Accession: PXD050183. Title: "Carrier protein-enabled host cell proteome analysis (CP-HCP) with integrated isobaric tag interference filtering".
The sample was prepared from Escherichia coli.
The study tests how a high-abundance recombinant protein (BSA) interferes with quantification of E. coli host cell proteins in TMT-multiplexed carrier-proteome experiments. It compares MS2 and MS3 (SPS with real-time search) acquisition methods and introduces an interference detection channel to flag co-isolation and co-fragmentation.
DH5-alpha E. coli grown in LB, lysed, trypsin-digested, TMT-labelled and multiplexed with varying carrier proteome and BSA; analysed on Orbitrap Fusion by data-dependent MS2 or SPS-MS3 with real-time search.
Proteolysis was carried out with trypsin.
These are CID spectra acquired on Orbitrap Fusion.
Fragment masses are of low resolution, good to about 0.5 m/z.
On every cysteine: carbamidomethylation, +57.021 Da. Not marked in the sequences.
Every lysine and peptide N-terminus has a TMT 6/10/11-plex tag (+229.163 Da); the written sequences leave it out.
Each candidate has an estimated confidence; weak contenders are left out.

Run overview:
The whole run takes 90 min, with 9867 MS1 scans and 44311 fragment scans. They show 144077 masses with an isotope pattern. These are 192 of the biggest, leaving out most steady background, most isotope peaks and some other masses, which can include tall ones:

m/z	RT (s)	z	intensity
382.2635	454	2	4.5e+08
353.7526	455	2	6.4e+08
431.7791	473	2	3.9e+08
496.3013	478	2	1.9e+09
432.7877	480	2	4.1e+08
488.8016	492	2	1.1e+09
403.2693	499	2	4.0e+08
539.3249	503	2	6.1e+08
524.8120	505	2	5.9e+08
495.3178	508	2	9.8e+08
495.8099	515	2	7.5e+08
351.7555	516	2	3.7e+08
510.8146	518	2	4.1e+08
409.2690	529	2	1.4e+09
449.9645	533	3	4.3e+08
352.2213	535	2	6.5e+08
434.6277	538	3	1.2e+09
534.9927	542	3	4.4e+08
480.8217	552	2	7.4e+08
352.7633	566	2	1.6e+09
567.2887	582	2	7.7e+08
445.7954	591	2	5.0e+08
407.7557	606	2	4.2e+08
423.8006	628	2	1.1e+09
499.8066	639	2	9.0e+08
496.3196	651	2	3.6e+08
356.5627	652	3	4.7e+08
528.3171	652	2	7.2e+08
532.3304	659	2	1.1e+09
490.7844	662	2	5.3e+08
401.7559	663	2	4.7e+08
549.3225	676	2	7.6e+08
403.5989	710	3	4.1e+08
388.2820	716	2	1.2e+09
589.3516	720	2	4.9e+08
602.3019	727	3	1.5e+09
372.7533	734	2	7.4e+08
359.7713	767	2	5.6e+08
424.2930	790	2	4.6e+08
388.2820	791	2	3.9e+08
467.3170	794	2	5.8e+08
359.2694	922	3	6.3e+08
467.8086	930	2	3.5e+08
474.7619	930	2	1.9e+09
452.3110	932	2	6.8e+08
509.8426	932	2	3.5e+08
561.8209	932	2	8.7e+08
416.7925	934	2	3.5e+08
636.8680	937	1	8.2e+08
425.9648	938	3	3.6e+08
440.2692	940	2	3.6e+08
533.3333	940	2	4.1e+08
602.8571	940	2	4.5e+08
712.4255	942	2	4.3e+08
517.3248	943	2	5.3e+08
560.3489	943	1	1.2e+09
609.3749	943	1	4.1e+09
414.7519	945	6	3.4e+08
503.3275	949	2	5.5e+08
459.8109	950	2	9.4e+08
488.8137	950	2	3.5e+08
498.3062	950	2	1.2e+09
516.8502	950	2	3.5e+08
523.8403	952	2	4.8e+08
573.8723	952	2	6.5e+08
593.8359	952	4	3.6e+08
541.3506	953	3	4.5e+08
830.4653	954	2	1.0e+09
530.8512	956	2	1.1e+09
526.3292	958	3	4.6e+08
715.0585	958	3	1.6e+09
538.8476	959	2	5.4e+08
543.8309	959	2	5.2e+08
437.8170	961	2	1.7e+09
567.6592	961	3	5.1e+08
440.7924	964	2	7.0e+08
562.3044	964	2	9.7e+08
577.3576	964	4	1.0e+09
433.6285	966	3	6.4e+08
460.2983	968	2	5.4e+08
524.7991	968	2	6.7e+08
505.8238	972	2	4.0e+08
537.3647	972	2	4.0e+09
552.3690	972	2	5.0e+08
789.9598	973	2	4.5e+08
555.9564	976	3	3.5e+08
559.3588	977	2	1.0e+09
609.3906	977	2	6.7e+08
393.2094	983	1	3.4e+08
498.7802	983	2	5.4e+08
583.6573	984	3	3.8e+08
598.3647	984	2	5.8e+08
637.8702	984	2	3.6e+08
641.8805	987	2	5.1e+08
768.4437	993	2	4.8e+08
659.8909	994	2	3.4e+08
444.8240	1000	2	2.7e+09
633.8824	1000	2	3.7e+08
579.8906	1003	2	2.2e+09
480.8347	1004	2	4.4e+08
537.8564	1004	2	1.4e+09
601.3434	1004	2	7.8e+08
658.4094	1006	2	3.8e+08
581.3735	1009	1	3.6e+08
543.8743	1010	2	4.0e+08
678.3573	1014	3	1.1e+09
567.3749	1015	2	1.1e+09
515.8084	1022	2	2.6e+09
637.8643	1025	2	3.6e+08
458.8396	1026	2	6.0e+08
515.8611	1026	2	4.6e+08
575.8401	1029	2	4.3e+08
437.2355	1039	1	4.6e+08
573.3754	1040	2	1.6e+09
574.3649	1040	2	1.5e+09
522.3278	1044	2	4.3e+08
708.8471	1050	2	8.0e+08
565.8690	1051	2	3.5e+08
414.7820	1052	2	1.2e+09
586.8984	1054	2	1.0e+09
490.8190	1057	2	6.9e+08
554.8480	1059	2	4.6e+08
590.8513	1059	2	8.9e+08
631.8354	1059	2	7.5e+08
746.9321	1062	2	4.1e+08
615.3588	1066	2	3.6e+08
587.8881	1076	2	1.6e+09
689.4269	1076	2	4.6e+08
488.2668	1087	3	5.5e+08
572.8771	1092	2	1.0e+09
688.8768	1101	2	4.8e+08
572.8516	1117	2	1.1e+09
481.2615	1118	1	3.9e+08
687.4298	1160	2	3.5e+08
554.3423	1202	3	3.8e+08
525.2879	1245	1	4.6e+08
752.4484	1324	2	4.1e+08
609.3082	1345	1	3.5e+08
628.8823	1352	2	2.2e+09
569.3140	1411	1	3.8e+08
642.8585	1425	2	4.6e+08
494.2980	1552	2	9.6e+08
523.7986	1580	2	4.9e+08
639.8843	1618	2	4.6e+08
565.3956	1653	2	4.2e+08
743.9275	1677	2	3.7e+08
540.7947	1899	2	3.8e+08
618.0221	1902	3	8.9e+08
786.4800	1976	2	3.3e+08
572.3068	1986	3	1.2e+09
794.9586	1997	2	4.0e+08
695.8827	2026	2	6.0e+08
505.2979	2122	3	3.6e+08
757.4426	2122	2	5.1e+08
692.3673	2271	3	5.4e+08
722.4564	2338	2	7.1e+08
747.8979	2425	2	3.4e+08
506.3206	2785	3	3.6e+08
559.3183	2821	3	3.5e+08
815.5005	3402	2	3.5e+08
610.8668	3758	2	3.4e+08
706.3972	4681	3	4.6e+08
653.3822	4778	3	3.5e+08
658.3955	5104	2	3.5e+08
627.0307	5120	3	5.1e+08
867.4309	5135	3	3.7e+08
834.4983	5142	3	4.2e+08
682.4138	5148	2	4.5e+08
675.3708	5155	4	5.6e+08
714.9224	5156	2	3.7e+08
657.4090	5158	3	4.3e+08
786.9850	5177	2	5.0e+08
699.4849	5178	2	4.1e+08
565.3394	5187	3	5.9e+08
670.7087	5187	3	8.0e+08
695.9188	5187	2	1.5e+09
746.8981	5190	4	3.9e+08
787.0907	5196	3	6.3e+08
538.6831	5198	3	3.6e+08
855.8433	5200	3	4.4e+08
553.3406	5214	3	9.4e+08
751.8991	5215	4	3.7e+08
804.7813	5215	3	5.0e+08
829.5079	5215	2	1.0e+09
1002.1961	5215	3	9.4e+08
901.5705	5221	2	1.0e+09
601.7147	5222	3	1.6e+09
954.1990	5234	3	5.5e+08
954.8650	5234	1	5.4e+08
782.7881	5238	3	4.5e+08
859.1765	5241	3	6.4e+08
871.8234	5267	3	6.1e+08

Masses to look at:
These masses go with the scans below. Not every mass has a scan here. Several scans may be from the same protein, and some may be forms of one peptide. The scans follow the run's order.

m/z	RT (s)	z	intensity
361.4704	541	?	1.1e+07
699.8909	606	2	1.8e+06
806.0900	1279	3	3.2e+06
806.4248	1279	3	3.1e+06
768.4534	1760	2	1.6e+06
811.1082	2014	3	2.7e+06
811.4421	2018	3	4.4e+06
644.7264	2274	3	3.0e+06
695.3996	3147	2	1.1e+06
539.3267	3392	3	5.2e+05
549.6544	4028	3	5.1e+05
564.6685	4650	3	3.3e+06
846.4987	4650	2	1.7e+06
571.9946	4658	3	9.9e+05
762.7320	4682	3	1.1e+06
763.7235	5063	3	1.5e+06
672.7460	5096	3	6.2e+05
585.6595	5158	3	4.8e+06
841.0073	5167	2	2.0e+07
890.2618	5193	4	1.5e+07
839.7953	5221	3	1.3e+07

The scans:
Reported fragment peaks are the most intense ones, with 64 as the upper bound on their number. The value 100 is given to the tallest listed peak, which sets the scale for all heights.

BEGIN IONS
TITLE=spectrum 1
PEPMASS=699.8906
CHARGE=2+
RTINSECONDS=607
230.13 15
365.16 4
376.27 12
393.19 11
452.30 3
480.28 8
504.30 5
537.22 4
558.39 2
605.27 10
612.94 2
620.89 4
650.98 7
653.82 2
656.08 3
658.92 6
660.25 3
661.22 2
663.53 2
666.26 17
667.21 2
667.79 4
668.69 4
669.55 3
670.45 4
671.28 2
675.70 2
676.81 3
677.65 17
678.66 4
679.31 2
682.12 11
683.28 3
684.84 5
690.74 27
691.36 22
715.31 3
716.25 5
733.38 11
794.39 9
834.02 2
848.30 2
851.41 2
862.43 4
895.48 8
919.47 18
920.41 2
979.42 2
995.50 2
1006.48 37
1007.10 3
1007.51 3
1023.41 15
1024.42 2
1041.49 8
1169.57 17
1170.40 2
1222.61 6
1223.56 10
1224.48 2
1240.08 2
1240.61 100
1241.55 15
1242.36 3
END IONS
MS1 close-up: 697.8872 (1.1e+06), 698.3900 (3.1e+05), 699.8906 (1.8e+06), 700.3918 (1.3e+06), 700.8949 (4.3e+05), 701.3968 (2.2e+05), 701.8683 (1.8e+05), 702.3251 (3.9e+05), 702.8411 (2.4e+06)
Candidates, best first: {"YSGEQTQK": "high, 99%"}
From: Protein tas (tas, P0A9T4)
Ion assignments:
365.16,a1
376.27,y1
393.19,b1
452.30,a2
480.28,b2
504.30,y2
537.22,b3
605.27,y3
666.26,b4
667.21,b4 isotope
690.74,p-H2O^2+
715.31,y4-H2O
733.38,y4
794.39,b5
862.43,y5
895.48,b6
919.47,y6
920.41,y6 isotope
995.50,a7
1006.48,y7
1023.41,b7
1024.42,b7 isotope

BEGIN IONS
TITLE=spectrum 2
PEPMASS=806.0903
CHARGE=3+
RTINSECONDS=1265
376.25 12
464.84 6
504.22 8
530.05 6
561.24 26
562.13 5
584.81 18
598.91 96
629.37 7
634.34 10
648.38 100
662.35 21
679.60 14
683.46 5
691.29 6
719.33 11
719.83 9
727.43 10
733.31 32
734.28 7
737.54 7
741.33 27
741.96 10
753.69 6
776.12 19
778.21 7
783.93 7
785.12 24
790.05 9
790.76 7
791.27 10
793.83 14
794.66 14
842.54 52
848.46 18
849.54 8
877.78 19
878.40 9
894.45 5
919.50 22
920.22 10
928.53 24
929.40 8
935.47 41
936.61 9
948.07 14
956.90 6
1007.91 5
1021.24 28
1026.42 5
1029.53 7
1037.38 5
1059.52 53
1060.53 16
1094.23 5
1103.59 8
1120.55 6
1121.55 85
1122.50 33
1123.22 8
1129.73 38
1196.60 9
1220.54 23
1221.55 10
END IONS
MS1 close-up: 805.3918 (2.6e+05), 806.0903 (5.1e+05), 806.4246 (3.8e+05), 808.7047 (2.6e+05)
Candidates, best first: {"LGTQANNMHVWSDATGQK": "high, 99%"}
From: Inner membrane lipoprotein DcrB (dcrB, P0AEE1)
Ion assignments:
376.25,y1
504.22,y2
561.24,y3 or y8^2+
598.91,b9^2+
629.37,b4
648.38,b10^2+
662.35,y4
679.60,y10^2+
683.46,b5-NH3
733.31,y5
734.28,y5 isotope
741.33,b11^2+
785.12,b12^2+
842.54,b13^2+
848.46,y6
849.54,y6 isotope
877.78,b14^2+
894.45,y14^2+
919.50,b15-H2O^2+
928.53,b7 or b15^2+
935.47,y7
936.61,y7 isotope
948.07,b16-H2O^2+
956.90,b16^2+
1021.24,b17^2+
1037.38,y17^2+
1059.52,b8
1060.53,b8 isotope
1103.59,y8-H2O
1121.55,y8
1122.50,y8 isotope
1196.60,b9
1220.54,y9
1221.55,y9 isotope

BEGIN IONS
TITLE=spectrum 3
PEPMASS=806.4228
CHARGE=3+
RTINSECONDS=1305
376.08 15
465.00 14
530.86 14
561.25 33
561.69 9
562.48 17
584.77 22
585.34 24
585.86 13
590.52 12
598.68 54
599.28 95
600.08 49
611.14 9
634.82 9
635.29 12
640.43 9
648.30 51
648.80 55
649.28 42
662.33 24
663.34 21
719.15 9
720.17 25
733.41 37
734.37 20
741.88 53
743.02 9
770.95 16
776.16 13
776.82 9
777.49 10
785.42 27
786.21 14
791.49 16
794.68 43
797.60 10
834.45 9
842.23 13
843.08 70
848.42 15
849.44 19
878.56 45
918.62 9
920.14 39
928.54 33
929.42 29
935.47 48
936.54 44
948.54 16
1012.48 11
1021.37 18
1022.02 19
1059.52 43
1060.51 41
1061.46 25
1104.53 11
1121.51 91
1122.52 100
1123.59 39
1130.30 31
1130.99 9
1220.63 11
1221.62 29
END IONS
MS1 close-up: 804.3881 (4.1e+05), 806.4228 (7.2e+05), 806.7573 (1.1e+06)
Candidates, best first: {"LGTQANN[Deamidated]MHVWSDATGQK": "low, 45%", "LGTQAN[Deamidated]NMHVWSDATGQK": "very low, 25%", "LGTQ[Deamidated]ANNMHVWSDATGQK": "very low, 25%"}
From: Inner membrane lipoprotein DcrB (dcrB, P0AEE1)
Ion assignments, taking the likeliest candidate:
561.25,y3
599.28,b9^2+
648.80,b10^2+
662.33,y4
733.41,y5
734.37,y5 isotope
741.88,b11^2+
785.42,b12^2+
843.08,b13^2+
848.42,y6
878.56,b14^2+
935.47,y7
948.54,b16-H2O^2+
1012.48,b17-H2O^2+
1021.37,b17^2+
1104.53,y8-NH3
1121.51,y8
1220.63,y9

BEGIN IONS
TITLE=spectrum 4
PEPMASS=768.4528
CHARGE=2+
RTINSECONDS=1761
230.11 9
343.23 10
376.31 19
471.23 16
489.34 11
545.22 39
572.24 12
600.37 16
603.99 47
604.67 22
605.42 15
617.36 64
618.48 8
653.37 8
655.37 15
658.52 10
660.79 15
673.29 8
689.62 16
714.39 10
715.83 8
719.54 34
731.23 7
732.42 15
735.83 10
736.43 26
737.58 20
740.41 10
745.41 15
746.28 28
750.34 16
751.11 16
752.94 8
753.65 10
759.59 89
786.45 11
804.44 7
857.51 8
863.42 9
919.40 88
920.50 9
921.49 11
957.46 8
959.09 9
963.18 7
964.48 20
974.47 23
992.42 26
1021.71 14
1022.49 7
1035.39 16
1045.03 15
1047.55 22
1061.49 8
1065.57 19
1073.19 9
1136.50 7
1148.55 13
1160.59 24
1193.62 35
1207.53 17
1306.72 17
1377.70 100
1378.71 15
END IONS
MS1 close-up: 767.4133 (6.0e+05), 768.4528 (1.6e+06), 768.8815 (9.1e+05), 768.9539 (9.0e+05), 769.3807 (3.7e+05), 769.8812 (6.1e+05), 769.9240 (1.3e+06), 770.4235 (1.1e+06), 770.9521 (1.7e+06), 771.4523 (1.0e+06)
Candidates, best first: {"LGATTMDQLK": "high, 99%"}
From: Protein tas (tas, P0A9T4)
Ion assignments:
343.23,b1
376.31,y1
471.23,b3
489.34,y2
572.24,b4
600.37,y3-NH3
617.36,y3
618.48,y3 isotope
655.37,b5-H2O
673.29,b5
714.39,y4-H2O
732.42,y4
759.59,p-H2O^2+
786.45,b6-H2O
804.44,b6
863.42,y5
919.40,b7
920.50,b7 isotope
964.48,y6
1047.55,b8
1065.57,y7
1136.50,y8
1160.59,b9
1193.62,y9

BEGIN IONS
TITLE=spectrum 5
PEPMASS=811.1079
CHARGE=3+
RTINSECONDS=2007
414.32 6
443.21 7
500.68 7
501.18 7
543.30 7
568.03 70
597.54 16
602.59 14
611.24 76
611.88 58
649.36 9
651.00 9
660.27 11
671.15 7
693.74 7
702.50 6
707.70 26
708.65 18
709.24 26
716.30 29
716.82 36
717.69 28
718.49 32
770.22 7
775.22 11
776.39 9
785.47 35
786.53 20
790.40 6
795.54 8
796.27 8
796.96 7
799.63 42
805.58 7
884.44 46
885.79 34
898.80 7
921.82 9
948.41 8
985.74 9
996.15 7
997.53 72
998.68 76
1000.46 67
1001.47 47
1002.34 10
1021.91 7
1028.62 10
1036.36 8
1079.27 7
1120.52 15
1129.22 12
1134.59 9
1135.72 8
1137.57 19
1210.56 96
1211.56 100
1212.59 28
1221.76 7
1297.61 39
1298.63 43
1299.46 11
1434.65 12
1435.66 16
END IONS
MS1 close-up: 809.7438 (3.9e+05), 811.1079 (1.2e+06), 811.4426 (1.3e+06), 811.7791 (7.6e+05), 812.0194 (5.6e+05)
Candidates, best first: {"IAEQNVIHSPLPQGQQWTR": "high, 99%"}
From: Bifunctional glutathionylspermidine synthetase/amidase (gss, P0AES0)
Ion assignments:
414.32,b2
500.68,y8^2+
543.30,b3
568.03,b8^2+
611.24,b9^2+
649.36,y11^2+
651.00,b10-H2O^2+
660.27,b10^2+
716.82,b11^2+
775.22,y6
785.47,b5
786.53,b5 isotope
884.44,b6
921.82,b15^2+
985.74,b16^2+
997.53,b7
1000.46,y8
1001.47,y8 isotope
1120.52,b18-NH3^2+ or b18-H2O^2+
1129.22,b18^2+
1134.59,b8
1135.72,b8 isotope
1210.56,y10
1221.76,b9
1297.61,y11
1434.65,y12

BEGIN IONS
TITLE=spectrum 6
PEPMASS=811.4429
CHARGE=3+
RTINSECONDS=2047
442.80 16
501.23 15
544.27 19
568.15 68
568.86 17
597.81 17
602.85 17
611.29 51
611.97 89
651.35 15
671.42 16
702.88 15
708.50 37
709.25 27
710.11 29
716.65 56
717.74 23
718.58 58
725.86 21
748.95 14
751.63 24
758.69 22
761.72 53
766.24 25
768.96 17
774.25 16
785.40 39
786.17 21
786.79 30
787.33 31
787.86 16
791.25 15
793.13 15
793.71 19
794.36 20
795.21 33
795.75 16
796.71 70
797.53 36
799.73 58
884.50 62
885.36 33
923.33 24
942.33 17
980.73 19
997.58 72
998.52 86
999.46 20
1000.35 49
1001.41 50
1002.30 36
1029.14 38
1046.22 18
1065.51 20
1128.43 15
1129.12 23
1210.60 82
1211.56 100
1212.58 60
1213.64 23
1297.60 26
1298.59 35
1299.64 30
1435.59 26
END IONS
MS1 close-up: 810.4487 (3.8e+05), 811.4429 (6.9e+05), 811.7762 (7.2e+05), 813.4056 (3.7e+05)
Candidates, best first: {"IAEQNVIHSPLPQGQQWTR isolated at M+1": "fairly high, 90%"}
From: Bifunctional glutathionylspermidine synthetase/amidase (gss, P0AES0)
Ion assignments:
611.29,b9^2+
651.35,b10-NH3^2+ or b10-H2O^2+
671.42,b4
716.65,b11^2+
774.25,y13^2+
785.40,b5
884.50,b6
885.36,b6 isotope
997.58,b7
1000.35,y8
1129.12,b18^2+
1210.60,y10
1297.60,y11

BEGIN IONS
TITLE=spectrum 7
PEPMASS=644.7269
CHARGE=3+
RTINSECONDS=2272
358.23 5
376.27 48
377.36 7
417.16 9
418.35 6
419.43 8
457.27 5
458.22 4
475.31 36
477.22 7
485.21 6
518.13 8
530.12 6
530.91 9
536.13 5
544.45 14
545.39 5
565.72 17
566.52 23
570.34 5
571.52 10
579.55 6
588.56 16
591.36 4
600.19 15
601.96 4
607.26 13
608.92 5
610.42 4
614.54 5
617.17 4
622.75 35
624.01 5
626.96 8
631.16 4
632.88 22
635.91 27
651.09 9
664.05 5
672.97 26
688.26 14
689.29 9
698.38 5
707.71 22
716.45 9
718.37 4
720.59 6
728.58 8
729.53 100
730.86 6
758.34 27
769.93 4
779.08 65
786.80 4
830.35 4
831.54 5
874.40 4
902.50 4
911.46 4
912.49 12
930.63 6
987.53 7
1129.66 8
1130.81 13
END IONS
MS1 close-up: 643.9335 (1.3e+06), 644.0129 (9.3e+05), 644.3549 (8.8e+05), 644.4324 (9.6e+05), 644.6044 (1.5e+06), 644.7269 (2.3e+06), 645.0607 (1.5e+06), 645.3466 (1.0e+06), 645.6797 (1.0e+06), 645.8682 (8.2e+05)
Candidates, best first: {"TVQGASTLTQQLVK": "high, 99%"}
From: Penicillin-binding protein 1B (mrcB, P02919)
Ion assignments:
358.23,y1-H2O
376.27,y1
377.36,y1 isotope
475.31,y2
571.52,y8-H2O^2+ or y3-NH3
588.56,y3
608.92,b10^2+
624.01,y9^2+
672.97,b11^2+
688.26,y11^2+
716.45,y4
729.53,b12^2+
779.08,b13^2+
874.40,b7
987.53,b8

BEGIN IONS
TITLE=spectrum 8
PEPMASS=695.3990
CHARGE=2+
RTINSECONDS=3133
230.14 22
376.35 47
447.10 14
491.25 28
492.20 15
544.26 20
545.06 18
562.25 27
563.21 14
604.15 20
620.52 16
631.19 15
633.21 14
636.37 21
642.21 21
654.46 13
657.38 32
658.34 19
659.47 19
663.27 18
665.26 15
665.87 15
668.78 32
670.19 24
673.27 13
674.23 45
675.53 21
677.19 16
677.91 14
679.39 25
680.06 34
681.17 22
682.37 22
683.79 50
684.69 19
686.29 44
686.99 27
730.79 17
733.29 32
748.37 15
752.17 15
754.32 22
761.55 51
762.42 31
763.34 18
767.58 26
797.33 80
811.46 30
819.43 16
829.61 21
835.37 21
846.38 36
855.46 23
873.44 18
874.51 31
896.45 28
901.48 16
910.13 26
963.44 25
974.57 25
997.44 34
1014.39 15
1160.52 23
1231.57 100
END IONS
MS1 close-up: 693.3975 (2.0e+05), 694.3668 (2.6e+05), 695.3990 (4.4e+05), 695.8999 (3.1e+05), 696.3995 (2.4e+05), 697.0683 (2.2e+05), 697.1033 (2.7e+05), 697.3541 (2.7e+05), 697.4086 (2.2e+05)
Candidates, best first: {"WQLPAAVYGR": "low, 60%", "another sequence or form": "low, 40%"}
From: Penicillin-binding protein 1B (mrcB, P02919), if the peptide is right
Ion assignments:
544.26,b2
636.37,y6
657.38,b3
686.29,p-H2O^2+
733.29,y7
754.32,b4
846.38,y8
896.45,b6
974.57,y9

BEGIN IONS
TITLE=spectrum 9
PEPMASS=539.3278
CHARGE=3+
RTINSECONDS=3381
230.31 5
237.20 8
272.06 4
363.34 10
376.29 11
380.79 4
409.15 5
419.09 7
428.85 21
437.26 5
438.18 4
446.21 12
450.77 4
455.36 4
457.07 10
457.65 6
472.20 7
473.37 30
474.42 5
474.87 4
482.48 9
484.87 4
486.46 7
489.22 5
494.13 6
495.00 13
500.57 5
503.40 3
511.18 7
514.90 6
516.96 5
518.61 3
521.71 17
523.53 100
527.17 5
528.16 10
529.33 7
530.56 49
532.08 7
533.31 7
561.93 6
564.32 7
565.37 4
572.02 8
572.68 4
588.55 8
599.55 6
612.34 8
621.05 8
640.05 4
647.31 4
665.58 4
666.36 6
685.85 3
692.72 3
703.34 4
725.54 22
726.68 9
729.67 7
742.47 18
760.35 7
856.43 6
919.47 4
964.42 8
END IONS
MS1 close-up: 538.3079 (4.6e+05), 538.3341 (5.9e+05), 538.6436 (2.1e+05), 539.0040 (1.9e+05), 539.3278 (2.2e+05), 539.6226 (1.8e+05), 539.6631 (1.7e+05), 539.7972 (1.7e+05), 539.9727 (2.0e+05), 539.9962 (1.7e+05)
Candidates, best first: {"AVIVIMGDDPK": "high, 99%"}
From: Inner membrane lipoprotein DcrB (dcrB, P0AEE1)
Ion assignments:
237.20,y2^2+
363.34,b5^2+
376.29,y1
380.79,y5^2+
428.85,b6^2+
446.21,y6^2+
455.36,y2-H2O
473.37,y2
474.42,y2 isotope
588.55,y3
703.34,y4
725.54,b5
726.68,b5 isotope
742.47,y5-H2O
760.35,y5

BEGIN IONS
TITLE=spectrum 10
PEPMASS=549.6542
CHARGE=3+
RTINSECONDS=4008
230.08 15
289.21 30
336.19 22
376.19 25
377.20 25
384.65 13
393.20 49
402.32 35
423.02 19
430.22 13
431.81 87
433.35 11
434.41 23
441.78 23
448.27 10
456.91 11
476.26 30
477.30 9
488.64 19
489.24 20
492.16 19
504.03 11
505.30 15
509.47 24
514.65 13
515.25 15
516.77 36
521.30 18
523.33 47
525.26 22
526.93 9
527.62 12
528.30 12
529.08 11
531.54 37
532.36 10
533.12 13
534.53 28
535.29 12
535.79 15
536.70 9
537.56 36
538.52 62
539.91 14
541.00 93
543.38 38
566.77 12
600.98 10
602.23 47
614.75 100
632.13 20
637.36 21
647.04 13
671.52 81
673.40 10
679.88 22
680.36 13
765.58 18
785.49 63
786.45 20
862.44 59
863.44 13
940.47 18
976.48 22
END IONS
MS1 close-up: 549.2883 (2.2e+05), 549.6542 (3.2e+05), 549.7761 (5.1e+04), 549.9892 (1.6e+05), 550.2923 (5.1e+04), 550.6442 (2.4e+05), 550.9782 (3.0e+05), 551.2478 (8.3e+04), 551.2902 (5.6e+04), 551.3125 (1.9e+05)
Candidates, best first: {"VTIQNPYSLLNR": "high, 99%"}
From: Protein tas (tas, P0A9T4)
Ion assignments:
289.21,y2
402.32,y3 or a2
430.22,b2
431.81,y7^2+
441.78,b6^2+
489.24,y8^2+
515.25,y4
523.33,b7^2+
543.38,b3
566.77,b8^2+
602.23,y5
671.52,b4
679.88,b10^2+
765.58,y6
785.49,b5
786.45,b5 isotope
862.44,y7
863.44,y7 isotope
976.48,y8

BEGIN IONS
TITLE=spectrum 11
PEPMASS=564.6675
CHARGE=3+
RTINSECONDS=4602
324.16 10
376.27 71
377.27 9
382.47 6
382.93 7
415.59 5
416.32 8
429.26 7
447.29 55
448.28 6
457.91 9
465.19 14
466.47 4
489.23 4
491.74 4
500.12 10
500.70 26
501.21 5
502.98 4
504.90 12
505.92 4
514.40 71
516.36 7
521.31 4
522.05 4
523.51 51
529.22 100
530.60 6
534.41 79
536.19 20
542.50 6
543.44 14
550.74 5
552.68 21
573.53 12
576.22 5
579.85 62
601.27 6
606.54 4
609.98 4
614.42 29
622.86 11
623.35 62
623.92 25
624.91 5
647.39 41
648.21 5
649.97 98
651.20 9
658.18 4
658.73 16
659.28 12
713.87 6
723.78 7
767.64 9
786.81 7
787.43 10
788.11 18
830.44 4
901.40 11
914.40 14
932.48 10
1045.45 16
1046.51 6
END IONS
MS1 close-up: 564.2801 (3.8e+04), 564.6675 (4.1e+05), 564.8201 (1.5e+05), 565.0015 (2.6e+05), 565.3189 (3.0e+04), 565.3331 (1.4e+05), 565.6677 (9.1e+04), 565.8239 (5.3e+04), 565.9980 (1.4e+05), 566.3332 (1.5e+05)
Candidates, best first: {"MQQLDSIISAK": "high, 99%"}
From: Inner membrane lipoprotein DcrB (dcrB, P0AEE1)
Ion assignments:
324.16,y4^2+
376.27,y1
377.27,y1 isotope
429.26,y2-H2O
447.29,y2
448.28,y2 isotope
457.91,b6-H2O^2+
489.23,b2
514.40,b7-H2O^2+
516.36,y3-H2O
523.51,b7^2+
534.41,y3
579.85,b8^2+
614.42,b9-H2O^2+
623.35,b9^2+
647.39,y4
648.21,y4 isotope
649.97,b10-H2O^2+
658.73,b10^2+
914.40,b6-H2O
932.48,b6
1045.45,b7
1046.51,b7 isotope

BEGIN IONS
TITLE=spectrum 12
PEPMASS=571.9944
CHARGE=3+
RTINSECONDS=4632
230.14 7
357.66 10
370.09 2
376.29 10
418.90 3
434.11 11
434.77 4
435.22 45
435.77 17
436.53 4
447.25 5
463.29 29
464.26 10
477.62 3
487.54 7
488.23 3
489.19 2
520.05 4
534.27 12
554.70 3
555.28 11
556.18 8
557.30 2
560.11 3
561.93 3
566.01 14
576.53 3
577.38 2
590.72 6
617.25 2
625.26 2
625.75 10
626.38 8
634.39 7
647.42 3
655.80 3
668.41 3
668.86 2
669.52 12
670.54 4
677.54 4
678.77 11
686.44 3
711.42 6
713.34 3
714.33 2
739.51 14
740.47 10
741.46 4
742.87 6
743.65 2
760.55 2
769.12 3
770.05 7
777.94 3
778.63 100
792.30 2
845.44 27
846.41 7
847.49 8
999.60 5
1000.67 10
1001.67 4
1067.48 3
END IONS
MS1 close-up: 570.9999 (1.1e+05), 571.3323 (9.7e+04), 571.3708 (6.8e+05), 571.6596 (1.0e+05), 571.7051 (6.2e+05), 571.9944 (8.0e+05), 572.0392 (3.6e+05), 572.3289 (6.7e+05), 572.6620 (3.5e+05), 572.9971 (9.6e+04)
Candidates, best first: {"MQQLDSIISAK plus a sodium ion in place of a proton (+21.982 Da), site not determined": "low, 40%", "another sequence or form": "low, 60%"}
From: Inner membrane lipoprotein DcrB (dcrB, P0AEE1), if the peptide is right
Ion assignments:
376.29,y1
434.11,b5^2+
447.25,y2
534.27,y3
566.01,p-H2O^3+
617.25,b3
625.75,b9-H2O^2+ or b9-NH3^2+
634.39,b9^2+
647.42,y4
677.54,y10^2+
713.34,b4-NH3
760.55,y5
847.49,y6
1067.48,b7

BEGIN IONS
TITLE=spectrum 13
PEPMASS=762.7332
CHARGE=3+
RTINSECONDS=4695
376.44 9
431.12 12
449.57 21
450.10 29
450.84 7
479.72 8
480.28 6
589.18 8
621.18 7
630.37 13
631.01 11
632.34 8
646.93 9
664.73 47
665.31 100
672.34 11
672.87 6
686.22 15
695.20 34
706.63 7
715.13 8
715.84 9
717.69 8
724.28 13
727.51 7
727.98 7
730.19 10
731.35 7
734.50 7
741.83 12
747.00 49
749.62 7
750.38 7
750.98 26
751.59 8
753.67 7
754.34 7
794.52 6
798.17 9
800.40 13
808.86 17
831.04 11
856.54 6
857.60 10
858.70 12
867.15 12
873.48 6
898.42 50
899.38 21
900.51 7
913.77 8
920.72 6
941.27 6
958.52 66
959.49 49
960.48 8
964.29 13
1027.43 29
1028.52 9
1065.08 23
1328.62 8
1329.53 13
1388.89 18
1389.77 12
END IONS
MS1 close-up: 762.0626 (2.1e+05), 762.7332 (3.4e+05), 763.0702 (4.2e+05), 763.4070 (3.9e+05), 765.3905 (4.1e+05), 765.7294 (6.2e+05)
Candidates, best first: {"ISLEQGTPGFEPPLEGETR": "fairly high, 90%"}
From: Uncharacterized isomerase YddE (yddE, P58292)
Ion assignments:
479.72,b7^2+
630.37,b10^2+
665.31,y12^2+
672.34,b4
695.20,b11^2+
715.84,y13^2+
734.50,b12-H2O^2+
800.40,b5
857.60,b6
898.42,y8
899.38,y8 isotope
958.52,b7
959.49,b7 isotope
1027.43,y9
1028.52,y9 isotope
1328.62,y12

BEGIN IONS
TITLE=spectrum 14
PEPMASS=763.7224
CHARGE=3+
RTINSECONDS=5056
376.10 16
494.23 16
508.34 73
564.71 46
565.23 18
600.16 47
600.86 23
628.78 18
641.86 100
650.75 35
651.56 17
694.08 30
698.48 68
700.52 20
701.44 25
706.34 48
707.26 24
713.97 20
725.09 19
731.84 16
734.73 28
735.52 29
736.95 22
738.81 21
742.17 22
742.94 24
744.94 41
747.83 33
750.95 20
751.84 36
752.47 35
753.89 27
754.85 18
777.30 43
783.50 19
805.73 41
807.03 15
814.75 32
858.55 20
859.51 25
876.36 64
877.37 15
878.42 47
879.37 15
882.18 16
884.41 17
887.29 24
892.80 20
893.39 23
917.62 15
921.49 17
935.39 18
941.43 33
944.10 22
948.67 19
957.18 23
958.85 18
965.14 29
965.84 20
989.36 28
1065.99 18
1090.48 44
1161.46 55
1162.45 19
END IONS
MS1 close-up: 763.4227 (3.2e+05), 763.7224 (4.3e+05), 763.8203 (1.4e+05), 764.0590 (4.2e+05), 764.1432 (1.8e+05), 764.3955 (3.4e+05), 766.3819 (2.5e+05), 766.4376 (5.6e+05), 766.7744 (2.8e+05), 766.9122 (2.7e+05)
Candidates, best first: {"LTFDGDHLATIVNMENNR": "high, 99%"}
From: Penicillin-binding protein 1B (mrcB, P02919)
Ion assignments:
508.34,b7^2+
564.71,b8^2+
600.16,b9^2+
641.86,b10-H2O^2+
650.75,b10^2+
698.48,b11-H2O^2+
706.34,b4 or y12^2+
747.83,b12-H2O^2+
777.30,y6
876.36,y7
877.37,y7 isotope
878.42,b6
944.10,b15^2+
989.36,y8
1090.48,y9
1161.46,y10
1162.45,y10 isotope

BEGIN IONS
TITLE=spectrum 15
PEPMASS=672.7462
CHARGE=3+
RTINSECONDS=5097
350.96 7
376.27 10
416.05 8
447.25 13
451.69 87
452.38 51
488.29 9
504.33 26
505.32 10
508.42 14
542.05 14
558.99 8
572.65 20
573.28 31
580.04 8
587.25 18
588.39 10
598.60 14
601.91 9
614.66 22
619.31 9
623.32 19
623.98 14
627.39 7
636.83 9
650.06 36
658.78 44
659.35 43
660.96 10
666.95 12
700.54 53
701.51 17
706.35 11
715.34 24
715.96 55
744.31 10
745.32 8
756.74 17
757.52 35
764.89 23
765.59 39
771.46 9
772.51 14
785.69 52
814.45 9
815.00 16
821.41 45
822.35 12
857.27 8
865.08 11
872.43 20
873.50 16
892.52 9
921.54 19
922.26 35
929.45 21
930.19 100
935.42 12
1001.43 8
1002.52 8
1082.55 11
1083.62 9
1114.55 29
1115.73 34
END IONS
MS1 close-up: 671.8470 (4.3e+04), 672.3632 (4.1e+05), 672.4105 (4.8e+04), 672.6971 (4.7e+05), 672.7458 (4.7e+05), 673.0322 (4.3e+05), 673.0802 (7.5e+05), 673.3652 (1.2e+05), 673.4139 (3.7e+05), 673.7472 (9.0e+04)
Candidates, best first: {"KLSDLETAIVVVDR": "high, 99%"}
From: Penicillin-binding protein 1B (mrcB, P02919)
Ion assignments:
451.69,b4^2+
488.29,y4
508.42,b5^2+
573.28,b6^2+
587.25,y5
623.32,b7^2+
650.06,b8-H2O^2+ or y12-H2O^2+
658.78,y12^2+ or b8^2+
666.95,p-H2O^3+
700.54,y6 or b2
715.34,y13^2+ or b9^2+
764.89,b10^2+
771.46,y7
814.45,b11^2+
872.43,y8
921.54,b13^2+
1001.43,y9
1114.55,y10

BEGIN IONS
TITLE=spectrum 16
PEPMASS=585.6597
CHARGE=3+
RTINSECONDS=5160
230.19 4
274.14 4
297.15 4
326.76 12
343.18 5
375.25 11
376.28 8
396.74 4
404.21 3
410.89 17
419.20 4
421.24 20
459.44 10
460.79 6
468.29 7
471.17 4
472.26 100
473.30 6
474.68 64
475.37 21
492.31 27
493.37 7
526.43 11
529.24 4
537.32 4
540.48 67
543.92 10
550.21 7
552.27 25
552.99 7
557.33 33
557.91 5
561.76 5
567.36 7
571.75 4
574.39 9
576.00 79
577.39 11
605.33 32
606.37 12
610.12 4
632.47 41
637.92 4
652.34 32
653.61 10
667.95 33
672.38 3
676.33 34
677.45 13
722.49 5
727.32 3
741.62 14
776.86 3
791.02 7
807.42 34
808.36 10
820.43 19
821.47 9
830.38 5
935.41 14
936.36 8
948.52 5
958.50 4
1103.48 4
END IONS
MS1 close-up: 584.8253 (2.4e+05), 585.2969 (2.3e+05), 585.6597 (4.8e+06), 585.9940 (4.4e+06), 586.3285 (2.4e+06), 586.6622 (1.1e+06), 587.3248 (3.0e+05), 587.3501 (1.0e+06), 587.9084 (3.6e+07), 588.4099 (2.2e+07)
Candidates, best first: {"HGLDPAQMALAFVR": "high, 99%"}
From: Protein tas (tas, P0A9T4)
Ion assignments:
274.14,y2
326.76,b4^2+
375.25,b5^2+
410.89,b6^2+
421.24,y3
468.29,y8^2+
474.68,b7^2+
492.31,y4
493.37,y4 isotope
537.32,b3
540.48,b8^2+
552.27,y10^2+
576.00,b9^2+
605.33,y5
606.37,y5 isotope
632.47,b10^2+
652.34,b4
667.95,b11^2+
676.33,y6
677.45,y6 isotope
741.62,b12^2+
791.02,b13^2+
807.42,y7
808.36,y7 isotope
820.43,b6
821.47,b6 isotope
935.41,y8
936.36,y8 isotope
948.52,b7
1103.48,y10

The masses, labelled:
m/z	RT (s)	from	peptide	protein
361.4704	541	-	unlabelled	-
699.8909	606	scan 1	YSGEQTQK	tas
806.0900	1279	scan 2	LGTQANNMHVWSDATGQK	dcrB
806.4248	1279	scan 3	LGTQANN[Deamidated]MHVWSDATGQK (site uncertain)	dcrB
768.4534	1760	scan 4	LGATTMDQLK	tas
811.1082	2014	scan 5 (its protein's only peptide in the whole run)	IAEQNVIHSPLPQGQQWTR	gss (rests on one peptide)
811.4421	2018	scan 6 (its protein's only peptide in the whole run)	IAEQNVIHSPLPQGQQWTR isolated at M+1	gss (rests on one peptide)
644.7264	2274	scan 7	TVQGASTLTQQLVK	mrcB
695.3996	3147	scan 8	WQLPAAVYGR (uncertain)	mrcB, if the peptide is right
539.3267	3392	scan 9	AVIVIMGDDPK	dcrB
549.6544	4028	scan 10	VTIQNPYSLLNR	tas
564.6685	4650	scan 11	MQQLDSIISAK	dcrB
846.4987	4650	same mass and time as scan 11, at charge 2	MQQLDSIISAK	dcrB
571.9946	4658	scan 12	MQQLDSIISAK + a sodium ion in place of a proton (+21.982 Da) (site open) (only a guess)	dcrB, if the peptide is right
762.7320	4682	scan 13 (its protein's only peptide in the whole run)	ISLEQGTPGFEPPLEGETR	yddE (rests on one peptide)
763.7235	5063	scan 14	LTFDGDHLATIVNMENNR	mrcB
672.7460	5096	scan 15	KLSDLETAIVVVDR	mrcB
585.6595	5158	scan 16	HGLDPAQMALAFVR	tas
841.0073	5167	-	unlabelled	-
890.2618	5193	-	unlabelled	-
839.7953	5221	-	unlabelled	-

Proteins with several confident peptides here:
- Scans 1, 4, 10 and 16: 4 peptides of Protein tas (tas, P0A9T4). These scans cover residues 202-213, 265-272, 284-297 and 307-316 of its 346 residues.
- Scans 2, 3, 9 and 11: 3 peptides of Inner membrane lipoprotein DcrB (dcrB, P0AEE1). These scans cover residues 65-93 and 129-139 of its 185 residues. Scan 12 may belong here too.
- Scans 7, 14 and 15: 3 peptides of Penicillin-binding protein 1B (mrcB, P02919). These scans cover residues 173-190, 261-274 and 466-479 of its 844 residues. Scan 8 may belong here too.